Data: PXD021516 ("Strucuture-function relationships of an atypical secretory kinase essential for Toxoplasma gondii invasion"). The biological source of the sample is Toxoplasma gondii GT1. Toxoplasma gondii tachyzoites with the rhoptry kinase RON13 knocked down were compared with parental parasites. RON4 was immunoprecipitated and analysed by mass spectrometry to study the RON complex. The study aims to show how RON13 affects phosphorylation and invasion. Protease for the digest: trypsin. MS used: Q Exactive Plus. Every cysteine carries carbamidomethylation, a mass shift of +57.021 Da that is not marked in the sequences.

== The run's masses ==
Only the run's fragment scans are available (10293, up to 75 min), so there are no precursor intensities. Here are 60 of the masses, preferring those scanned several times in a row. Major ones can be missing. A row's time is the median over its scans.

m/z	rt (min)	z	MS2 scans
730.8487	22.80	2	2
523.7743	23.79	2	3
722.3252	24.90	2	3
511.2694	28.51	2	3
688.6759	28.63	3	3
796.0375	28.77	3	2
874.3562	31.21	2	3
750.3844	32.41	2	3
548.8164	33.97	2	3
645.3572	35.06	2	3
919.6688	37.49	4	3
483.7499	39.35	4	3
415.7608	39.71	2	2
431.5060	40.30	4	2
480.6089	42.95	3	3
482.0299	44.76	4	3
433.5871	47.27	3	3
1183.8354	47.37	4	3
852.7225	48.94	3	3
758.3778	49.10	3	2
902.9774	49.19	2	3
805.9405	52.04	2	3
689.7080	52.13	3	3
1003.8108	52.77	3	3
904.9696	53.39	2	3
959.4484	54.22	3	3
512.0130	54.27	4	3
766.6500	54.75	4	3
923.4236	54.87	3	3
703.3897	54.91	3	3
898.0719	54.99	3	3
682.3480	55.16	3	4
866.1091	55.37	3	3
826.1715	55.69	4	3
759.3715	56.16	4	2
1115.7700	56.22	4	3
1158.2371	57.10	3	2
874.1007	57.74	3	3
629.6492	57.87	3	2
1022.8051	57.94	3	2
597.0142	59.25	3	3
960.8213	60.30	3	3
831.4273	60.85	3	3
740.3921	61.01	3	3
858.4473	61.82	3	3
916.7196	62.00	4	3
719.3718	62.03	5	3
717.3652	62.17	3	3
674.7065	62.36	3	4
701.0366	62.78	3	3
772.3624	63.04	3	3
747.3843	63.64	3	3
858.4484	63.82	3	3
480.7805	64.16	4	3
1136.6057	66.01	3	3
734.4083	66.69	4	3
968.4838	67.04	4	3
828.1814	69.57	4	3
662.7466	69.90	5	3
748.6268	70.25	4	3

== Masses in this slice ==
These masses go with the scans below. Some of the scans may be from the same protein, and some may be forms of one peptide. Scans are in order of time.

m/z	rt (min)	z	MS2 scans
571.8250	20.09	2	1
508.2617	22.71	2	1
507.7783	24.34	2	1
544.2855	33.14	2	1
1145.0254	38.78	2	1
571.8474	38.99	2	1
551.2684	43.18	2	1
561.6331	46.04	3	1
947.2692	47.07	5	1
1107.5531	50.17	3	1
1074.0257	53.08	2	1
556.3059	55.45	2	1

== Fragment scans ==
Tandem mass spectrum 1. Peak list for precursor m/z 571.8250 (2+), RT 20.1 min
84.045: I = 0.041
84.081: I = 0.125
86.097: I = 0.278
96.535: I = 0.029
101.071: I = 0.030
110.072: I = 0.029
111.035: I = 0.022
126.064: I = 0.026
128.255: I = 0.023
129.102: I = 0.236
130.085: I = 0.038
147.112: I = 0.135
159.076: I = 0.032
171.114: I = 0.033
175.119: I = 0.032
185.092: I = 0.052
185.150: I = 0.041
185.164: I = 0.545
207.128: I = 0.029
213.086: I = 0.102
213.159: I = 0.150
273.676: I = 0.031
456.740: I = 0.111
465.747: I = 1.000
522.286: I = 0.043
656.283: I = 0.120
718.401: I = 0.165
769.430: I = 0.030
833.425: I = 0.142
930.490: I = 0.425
Assigned peaks: y1 +K (147.112) | y6 (718.401) | y7 +D (833.425) | y8 +P (930.490) | y8++ (465.747) | y9++ +L (522.286) | b2 +VL (213.159) | y1-H2O (129.102) | y1-NH3 (130.085) | y8-H2O++ (456.740) | a2 (185.164) | int(PD-CO) (185.092) | int(PD) (213.086) | int(PDTENV) (656.283) | imm. E-H2O (84.045) | imm. K-NH3 (84.081) | imm. L/I (86.097)
Best hit: VLPDTENVKK (secure)

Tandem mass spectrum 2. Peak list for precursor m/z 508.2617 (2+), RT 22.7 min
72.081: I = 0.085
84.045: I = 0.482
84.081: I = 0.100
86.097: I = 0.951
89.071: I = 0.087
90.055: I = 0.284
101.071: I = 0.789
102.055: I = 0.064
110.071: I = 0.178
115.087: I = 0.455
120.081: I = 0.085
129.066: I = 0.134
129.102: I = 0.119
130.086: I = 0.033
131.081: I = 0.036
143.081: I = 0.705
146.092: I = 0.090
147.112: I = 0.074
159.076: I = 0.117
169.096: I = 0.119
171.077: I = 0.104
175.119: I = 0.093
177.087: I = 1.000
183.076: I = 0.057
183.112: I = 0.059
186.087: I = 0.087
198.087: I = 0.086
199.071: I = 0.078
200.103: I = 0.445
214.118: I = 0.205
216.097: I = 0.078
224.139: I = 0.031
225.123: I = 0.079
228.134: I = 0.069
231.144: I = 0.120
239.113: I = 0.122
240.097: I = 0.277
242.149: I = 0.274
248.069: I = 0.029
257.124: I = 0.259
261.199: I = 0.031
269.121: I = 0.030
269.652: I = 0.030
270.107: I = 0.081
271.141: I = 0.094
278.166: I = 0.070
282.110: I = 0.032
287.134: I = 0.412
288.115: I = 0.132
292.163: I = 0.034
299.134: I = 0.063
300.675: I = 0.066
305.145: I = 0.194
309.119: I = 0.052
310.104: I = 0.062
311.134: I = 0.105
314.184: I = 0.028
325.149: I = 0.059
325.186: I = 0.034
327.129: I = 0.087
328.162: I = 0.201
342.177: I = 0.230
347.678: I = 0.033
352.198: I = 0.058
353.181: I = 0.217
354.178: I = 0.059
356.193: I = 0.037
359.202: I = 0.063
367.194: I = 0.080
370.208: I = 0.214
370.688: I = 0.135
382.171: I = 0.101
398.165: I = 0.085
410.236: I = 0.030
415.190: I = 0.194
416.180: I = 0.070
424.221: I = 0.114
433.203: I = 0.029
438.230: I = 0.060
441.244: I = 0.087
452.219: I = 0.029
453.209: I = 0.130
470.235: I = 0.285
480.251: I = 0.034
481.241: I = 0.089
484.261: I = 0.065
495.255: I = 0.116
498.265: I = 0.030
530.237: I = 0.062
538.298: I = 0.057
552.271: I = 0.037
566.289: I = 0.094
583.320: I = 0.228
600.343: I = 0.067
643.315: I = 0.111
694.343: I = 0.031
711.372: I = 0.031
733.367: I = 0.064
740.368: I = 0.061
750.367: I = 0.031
Assigned peaks: y1 +A (90.055) | y2 +S (177.087) | y3 +Q (305.145) | y4 +Q (433.203) | b2 +AA (143.081) | b3 +A (214.118) | b4 +Q (342.177) | b5 +Q (470.235) | b6 +L (583.320) | b7 +Q (711.372) | y2-H2O (159.076) | y3-H2O (287.134) | y4-H2O (415.190) | y4-NH3 (416.180) | b4-NH3 (325.149) | b5-NH3 (453.209) | b6-NH3 (566.289) | a2 (115.087) | a4 (314.184) | int(QS-H2O) (198.087) | int(AQ) (200.103) | int(QS) (216.097) | int(QL) (242.149) | int(QQ) (257.124) | int(AAQ) (271.141) | int(AQQ) (328.162) | int(QQL) (370.208) | int(AQQL) (441.244) | int(QQLQ) (498.265) | imm. Q-NH3 (84.045) | imm. L/I (86.097) | imm. Q (101.071)
Best hit: AAAQQLQQSA (secure)

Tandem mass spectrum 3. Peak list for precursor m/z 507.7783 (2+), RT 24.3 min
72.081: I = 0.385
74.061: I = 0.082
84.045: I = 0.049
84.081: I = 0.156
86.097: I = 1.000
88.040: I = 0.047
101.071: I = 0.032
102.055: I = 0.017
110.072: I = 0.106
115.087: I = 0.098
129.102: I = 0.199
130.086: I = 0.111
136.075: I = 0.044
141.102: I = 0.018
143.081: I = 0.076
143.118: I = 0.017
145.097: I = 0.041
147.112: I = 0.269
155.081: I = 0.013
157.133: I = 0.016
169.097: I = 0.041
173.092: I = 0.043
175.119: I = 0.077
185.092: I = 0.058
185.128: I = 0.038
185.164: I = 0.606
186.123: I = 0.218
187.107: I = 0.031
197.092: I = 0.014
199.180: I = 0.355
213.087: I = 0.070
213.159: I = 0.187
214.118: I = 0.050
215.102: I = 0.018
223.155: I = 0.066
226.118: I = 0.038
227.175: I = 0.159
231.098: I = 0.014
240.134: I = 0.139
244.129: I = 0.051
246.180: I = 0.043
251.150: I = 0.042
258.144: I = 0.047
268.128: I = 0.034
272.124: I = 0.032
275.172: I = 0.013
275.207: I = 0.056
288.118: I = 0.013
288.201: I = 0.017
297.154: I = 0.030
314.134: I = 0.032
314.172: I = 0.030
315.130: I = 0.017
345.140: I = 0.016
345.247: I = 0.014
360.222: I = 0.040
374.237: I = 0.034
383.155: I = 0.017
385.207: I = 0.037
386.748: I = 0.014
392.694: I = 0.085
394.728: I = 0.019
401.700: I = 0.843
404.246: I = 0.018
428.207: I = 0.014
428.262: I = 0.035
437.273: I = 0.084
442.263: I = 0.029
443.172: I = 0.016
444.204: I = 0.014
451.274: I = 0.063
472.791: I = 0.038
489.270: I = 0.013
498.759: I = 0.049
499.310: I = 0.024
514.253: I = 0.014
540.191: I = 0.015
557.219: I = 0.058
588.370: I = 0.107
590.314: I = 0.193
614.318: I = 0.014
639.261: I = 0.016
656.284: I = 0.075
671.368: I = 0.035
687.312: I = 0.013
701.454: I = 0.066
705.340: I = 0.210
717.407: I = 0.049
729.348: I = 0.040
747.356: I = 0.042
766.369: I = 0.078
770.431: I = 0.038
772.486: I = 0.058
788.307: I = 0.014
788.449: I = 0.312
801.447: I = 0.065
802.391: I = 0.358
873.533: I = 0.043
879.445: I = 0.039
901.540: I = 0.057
Compared with scan 1, this peptide measures about 128.09 Da lighter. Recurring here: scan 1's b2 and y1. Shifted by that mass, divided by the ion's charge: that scan's y6 to 590.314 (y5 here), y7 to 705.340 (y6 here), y8 to 802.391 (y7 here), y8++ to 401.700 (y7++ here).
Assigned peaks: y1 +K (147.112) | y2 +V (246.180) | y3 +N (360.222) | y4 +E (489.270) | y5 +T (590.314) | y6 +D (705.340) | y7 +P (802.391) | y7++ (401.700) | b2 +VL (213.159) | y1-H2O (129.102) | y1-NH3 (130.086) | y7-H2O++ (392.694) | a2 (185.164) | int(PD-CO) (185.092) | int(NV-CO) (186.123) | int(PD) (213.087) | int(NV) (214.118) | int(TE) (231.098) | int(PDT) (314.134) | int(TEN) (345.140) | int(TENV) (444.204) | int(PDTEN) (557.219) | int(PDTENV) (656.284) | imm. V (72.081) | imm. T (74.061) | imm. E-H2O (84.045) | imm. K-NH3 (84.081) | imm. L/I (86.097) | imm. D (88.040) | imm. E (102.055)
Best hit: VLPDTENVK (secure)

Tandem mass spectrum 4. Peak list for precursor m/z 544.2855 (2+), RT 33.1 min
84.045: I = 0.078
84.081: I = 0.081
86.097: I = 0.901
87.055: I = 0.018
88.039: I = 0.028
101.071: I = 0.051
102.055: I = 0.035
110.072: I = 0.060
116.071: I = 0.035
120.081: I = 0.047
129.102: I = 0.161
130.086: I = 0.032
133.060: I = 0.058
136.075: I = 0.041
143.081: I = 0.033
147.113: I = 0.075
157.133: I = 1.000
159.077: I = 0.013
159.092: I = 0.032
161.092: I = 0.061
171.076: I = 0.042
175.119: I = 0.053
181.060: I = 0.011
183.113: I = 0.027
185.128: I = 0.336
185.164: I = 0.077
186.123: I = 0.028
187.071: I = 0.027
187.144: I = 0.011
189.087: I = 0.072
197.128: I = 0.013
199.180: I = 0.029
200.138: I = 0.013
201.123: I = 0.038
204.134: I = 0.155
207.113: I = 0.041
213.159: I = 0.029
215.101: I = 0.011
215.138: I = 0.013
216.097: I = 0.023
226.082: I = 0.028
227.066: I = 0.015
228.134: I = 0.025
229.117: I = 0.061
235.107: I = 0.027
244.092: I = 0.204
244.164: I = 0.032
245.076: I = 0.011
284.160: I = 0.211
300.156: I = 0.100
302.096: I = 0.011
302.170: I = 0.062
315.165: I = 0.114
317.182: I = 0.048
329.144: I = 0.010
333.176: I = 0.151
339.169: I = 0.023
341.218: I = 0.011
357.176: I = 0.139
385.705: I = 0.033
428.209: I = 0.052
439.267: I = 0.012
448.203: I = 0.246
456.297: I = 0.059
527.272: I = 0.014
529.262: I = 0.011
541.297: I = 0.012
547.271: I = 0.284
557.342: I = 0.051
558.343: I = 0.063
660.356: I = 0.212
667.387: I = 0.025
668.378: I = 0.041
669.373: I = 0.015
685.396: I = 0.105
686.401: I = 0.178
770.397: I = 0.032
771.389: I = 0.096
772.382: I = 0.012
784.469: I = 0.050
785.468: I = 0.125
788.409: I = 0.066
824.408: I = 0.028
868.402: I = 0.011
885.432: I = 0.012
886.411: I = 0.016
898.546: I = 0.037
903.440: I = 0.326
Assigned peaks: y1 +K (147.113) | y2 +G (204.134) | y3 +E (333.176) | y4 +D (448.203) | y5 +V (547.271) | y6 +L (660.356) | y7 +Q (788.409) | y8 +D (903.440) | b2 +AL (185.128) | b3 +D (300.156) | b4 +Q (428.209) | b5 +L (541.297) | y1-H2O (129.102) | y1-NH3 (130.086) | y2-H2O (186.123) | y3-H2O (315.165) | y5-H2O (529.262) | y7-H2O (770.397) | y7-NH3 (771.389) | y7-H2O++ (385.705) | y8-H2O (885.432) | y8-NH3 (886.411) | a2 (157.133) | int(EG-CO) (159.077) | int(LV-CO) (185.164) | int(EG) (187.071) | int(LD-CO) (201.123) | int(LV) (213.159) | int(VD) (215.101) | int(DQ-CO) (216.097) | int(DE-H2O) (227.066) | int(LD) (229.117) | int(DQ) (244.092) | int(DE) (245.076) | int(DEG) (302.096) | int(QLV) (341.218) | int(LDQ) (357.176) | imm. E-H2O (84.045) | imm. K-NH3 (84.081) | imm. L/I (86.097) | imm. D (88.039) | imm. Q (101.071) | imm. E (102.055)
Best hit: ALDQLVDEGK (secure)
Further peaks fit a co-eluting peptide: STLVQTPALR/2 at m/z 543.32, with y1 (175.119) | b2 (189.087) | b3 (302.170) | y5 (557.342) | y6 (685.396) | y7 (784.469)

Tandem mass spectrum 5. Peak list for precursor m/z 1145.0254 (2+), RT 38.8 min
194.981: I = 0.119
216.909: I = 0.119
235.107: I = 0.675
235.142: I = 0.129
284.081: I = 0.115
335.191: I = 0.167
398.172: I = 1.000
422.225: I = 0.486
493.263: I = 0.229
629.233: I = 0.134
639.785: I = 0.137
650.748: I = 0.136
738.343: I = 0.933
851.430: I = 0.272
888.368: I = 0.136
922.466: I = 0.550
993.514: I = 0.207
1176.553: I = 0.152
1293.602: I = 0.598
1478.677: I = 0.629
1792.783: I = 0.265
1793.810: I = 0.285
Assigned peaks: y3 +TSK (335.191) | y4 +S (422.225) | y5 +A (493.263) | y7 +NM (738.343) | y8 +I (851.430) | y9 +A (922.466) | y10 +A (993.514) | y13 +GNE (1293.602) | y15 +GQ (1478.677) | y18 +GQE (1792.783) | b2 +SF (235.107) | b3 +Y (398.172)
Best hit: SFYVGQEGQGNEAAINMASTSK (secure)

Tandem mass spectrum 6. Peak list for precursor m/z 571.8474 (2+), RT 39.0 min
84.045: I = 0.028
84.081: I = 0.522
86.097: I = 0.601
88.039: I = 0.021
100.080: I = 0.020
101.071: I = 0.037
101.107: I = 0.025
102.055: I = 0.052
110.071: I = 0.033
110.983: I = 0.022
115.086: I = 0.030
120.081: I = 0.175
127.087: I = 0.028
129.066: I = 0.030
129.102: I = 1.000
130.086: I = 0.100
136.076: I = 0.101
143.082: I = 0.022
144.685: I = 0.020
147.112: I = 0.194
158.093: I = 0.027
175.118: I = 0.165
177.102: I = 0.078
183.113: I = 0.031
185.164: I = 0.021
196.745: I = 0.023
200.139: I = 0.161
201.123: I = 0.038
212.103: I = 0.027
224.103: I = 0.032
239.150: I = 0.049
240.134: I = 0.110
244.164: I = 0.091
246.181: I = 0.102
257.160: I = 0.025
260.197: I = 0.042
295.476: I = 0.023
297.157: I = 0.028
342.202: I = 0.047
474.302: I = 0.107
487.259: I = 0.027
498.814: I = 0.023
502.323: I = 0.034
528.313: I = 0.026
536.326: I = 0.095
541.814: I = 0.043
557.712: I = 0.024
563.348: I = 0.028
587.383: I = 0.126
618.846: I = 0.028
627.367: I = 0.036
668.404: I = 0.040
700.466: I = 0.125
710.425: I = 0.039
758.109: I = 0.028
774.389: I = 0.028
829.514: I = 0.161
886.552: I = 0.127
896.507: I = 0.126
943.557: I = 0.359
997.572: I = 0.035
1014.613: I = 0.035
Assigned peaks: y1 +R (175.118) | y4 +SVL (474.302) | y5 +L (587.383) | y6 +L (700.466) | y7 +E (829.514) | y8 +N (943.557) | y9++ +K (536.326) | b2 +AK (200.139) | y1-NH3 (158.093) | b2-NH3 (183.113) | b3-NH3 (297.157) | imm. E-H2O (84.045) | imm. K-NH3 (84.081) | imm. L/I (86.097) | imm. K (101.107) | imm. E (102.055)
Best hit: AKNELLSVLR (secure)

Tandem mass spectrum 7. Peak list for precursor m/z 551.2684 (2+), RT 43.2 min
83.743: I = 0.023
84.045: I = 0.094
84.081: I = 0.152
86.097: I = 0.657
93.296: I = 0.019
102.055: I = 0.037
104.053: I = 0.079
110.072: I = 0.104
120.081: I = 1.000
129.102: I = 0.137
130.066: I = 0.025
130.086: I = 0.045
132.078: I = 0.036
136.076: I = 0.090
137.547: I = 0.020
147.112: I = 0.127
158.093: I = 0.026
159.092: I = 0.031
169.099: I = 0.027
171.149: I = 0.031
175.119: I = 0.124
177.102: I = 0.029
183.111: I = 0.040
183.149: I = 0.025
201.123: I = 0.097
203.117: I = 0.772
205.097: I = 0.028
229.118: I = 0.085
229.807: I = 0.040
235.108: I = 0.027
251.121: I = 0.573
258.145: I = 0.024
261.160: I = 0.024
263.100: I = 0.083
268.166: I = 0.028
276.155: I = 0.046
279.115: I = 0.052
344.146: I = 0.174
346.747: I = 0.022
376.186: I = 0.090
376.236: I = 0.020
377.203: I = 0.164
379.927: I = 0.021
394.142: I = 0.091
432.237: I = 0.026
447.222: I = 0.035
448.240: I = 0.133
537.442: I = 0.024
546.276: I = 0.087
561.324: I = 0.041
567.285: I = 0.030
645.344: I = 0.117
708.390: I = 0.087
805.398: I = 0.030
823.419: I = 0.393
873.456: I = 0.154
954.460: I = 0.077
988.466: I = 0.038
Assigned peaks: y1 +K (147.112) | y2 +E (276.155) | y3 +T (377.203) | y4 +A (448.240) | y5 +I (561.324) | y6 +F (708.390) | y7 +D (823.419) | y8 +M (954.460) | b2 +FM (279.115) | b3 +D (394.142) | y1-H2O (129.102) | y1-NH3 (130.086) | y2-H2O (258.145) | a2 (251.121) | int(DF-CO) (235.108) | int(FI) (261.160) | int(DF) (263.100) | int(DFI) (376.186) | int(DFIA) (447.222) | imm. E-H2O (84.045) | imm. K-NH3 (84.081) | imm. L/I (86.097) | imm. E (102.055) | imm. M (104.053) | imm. F (120.081)
Best hit: FMDFIATEK (secure)

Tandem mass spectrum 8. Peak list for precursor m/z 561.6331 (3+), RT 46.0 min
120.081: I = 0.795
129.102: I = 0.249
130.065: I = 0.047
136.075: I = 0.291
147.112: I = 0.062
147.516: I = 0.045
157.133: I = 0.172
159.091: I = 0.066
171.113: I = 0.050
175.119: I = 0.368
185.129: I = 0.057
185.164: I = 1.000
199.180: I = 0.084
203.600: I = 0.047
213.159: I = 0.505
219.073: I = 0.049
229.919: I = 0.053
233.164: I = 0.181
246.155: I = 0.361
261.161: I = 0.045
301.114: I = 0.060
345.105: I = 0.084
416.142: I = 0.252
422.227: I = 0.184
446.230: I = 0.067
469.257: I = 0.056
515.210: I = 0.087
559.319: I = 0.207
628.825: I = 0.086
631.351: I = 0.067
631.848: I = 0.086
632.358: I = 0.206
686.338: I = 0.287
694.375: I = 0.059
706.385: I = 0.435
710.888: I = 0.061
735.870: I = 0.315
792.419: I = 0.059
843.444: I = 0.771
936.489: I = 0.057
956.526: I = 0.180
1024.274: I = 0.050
Assigned peaks: y1 +R (175.119) | y2 +A (246.155) | y4 +AE (446.230) | y5 +I (559.319) | y6 +F (706.385) | y7 +H (843.444) | y7++ (422.227) | y8 +I (956.526) | y11++ +DNA (628.825) | y12++ +D (686.338) | y13++ +V (735.870) | y14++ +L (792.419) | b2 +VL (213.159) | a2 (185.164) | int(AI-CO) (157.133) | int(AI) (185.129) | int(FI-CO) (233.164) | int(FI) (261.161) | int(DNA) (301.114) | int(DDN) (345.105) | int(DDNA) (416.142) | int(AIHF) (469.257) | imm. F (120.081)
Best hit: VLVDDNAIHFIAEAR (secure)

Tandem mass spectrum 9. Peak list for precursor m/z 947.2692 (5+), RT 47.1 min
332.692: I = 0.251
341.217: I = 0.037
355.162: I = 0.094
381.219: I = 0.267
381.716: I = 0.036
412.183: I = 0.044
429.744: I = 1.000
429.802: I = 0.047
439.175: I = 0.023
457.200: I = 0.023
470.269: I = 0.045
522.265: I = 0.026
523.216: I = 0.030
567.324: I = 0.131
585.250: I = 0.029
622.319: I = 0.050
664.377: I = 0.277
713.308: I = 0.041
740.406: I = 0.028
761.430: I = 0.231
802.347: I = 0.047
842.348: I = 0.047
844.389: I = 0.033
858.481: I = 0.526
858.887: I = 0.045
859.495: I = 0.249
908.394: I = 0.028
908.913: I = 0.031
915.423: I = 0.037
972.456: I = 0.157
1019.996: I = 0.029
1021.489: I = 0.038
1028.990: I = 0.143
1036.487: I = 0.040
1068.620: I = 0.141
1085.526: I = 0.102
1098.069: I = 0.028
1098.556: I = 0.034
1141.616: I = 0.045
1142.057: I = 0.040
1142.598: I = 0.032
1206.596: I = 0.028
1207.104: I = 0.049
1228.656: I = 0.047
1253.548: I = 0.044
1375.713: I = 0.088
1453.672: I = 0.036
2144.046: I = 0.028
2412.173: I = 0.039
Assigned peaks: y4 (470.269) | y5 +P (567.324) | y6 +P (664.377) | y6++ (332.692) | y7 +P (761.430) | y7++ (381.219) | y8 +P (858.481) | y8++ (429.744) | y10 +PL (1068.620) | y14++ (740.406) | b3 +LQV (341.217) | b10++ (522.265) | b16++ (844.389) | b18++ +QQ (972.456) | b19++ +L (1028.990) | b20++ +L (1085.526) | b22 +LE (2412.173) | b22++ (1206.596) | b19-H2O++ (1019.996) | int(PQE) (355.162) | int(QEGP) (412.183) | int(PTEEQ) (585.250) | int(PTEEQQ) (713.308) | b22++ M+1 (1207.104)
Best hit: LQVPGEHGPQGPPYDDQQLLLEPTEEQQEGPQEPLPPPPPPTR (probable)

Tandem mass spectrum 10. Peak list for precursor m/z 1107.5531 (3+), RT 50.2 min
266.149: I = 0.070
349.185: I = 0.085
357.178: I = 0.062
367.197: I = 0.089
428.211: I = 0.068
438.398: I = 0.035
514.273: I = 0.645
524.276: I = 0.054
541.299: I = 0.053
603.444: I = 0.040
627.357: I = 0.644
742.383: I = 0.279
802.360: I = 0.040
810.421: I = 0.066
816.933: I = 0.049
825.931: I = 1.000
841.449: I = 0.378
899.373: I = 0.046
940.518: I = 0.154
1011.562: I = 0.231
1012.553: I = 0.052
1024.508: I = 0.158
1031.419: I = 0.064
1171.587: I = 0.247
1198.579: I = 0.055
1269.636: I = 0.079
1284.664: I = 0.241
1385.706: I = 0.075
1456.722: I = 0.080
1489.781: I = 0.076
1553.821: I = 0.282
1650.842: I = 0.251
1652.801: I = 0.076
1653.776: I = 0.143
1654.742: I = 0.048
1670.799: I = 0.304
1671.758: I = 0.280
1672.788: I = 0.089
Assigned peaks: y4 (514.273) | y5 +L (627.357) | y6 +D (742.383) | y7 +V (841.449) | y8 +V (940.518) | y9 +A (1011.562) | y10 +C (1171.587) | y11 +L (1284.664) | y12 +T (1385.706) | y14 +PA (1553.821) | y15 +P (1650.842) | y15++ (825.931) | b4 (428.211) | b5 +L (541.299) | b11 (1198.579) | b12 +A (1269.636) | b16 (1670.799) | y15-H2O++ (816.933) | b5-NH3 (524.276) | b16-H2O (1652.801) | b16-NH3 (1653.776) | int(PPA) (266.149) | int(LDQ) (357.178) | int(PPAT) (367.197)
Best hit: ALDQLVDEGKEAADTNPPATLCAVVDLPQNR (secure)

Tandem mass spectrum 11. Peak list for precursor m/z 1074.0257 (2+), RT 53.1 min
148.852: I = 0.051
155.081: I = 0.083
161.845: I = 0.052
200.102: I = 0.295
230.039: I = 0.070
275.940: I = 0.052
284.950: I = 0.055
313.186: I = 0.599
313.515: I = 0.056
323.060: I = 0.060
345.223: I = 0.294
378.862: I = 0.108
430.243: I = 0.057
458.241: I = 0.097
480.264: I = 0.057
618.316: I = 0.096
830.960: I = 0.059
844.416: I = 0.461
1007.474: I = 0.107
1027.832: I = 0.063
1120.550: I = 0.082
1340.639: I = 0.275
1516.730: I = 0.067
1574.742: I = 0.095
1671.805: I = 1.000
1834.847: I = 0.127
Assigned peaks: y3 +GLR (345.223) | y6 +GTD (618.316) | y8 +PE (844.416) | y9 +Y (1007.474) | y10 +L (1120.550) | y12 +GY (1340.639) | y14 +SF (1574.742) | y15 +P (1671.805) | y16 +Y (1834.847) | b2 +QA (200.102) | b3 +L (313.186) | b4-H2O (458.241)
Best hit: QALYPSFGYLYPEGTDGLR (secure)

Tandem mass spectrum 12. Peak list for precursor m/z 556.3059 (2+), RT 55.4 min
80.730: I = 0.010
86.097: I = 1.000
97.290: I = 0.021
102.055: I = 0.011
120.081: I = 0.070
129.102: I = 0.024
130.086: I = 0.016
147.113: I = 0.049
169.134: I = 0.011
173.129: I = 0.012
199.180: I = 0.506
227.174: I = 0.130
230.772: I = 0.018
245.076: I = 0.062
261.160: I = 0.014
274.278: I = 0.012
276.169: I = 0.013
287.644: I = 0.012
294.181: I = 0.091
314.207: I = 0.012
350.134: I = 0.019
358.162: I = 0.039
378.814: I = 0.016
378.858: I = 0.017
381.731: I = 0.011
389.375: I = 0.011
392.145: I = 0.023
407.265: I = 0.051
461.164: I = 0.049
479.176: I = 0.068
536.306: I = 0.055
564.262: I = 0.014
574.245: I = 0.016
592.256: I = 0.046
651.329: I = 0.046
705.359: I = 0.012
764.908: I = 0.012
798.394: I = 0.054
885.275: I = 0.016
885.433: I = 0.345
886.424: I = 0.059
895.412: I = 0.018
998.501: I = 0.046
Assigned peaks: y1 +K (147.113) | y2 +F (294.181) | y3 +L (407.265) | y4 +E (536.306) | y5 +D (651.329) | y6 +F (798.394) | y7 +S (885.433) | y8 +L (998.501) | b2 +LL (227.174) | b3 +S (314.207) | y1-H2O (129.102) | y1-NH3 (130.086) | y2-H2O (276.169) | a2 (199.180) | int(DE) (245.076) | int(LF) (261.160) | int(SFD) (350.134) | int(DEL) (358.162) | int(FDE) (392.145) | int(SFDE) (479.176) | imm. L/I (86.097) | imm. E (102.055) | imm. F (120.081)
Best hit: LLSFDELFK (secure)

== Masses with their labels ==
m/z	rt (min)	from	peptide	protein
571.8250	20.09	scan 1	VLPDTENVKK	Uncharacterized protein (A0A125YSN2)
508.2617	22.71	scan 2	AAAQQLQQSA	Uncharacterized protein (A0A125YSN2)
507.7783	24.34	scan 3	VLPDTENVK	Uncharacterized protein (A0A125YSN2)
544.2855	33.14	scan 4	ALDQLVDEGK	Uncharacterized protein (A0A125YSN2)
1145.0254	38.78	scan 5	SFYVGQEGQGNEAAINMASTSK	Putative vacuolar ATP synthase subunit d (S7UYG8)
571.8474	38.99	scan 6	AKNELLSVLR	Uncharacterized protein (A0A125YSN2)
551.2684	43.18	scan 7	FMDFIATEK	Putative vacuolar ATP synthase subunit d (S7UYG8)
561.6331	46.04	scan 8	VLVDDNAIHFIAEAR	Uncharacterized protein (A0A125YSN2)
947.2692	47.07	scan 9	LQVPGEHGPQGPPYDDQQLLLEPTEEQQEGPQEPLPPPPPPTR	-
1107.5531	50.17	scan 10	ALDQLVDEGKEAADTNPPATLCAVVDLPQNR	Uncharacterized protein (A0A125YSN2)
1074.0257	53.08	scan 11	QALYPSFGYLYPEGTDGLR	Putative vacuolar ATP synthase subunit d (S7UYG8)
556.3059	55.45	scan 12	LLSFDELFK	Uncharacterized protein (A0A125YSN2)

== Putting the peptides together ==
- Scans 1, 2, 3, 4, 6, 8, 10 and 12: 8 peptides of Uncharacterized protein (TGGT1_209600, A0A125YSN2). These scans cover residues 81-89, 114-123, 127-141, 161-170, 384-414 and 442-451 of its 451 residues.
- Scans 5, 7 and 11: 3 peptides of Putative vacuolar ATP synthase subunit d (TGGT1_259010, S7UYG8). These scans cover residues 93-101, 260-278 and 305-326 of its 396 residues.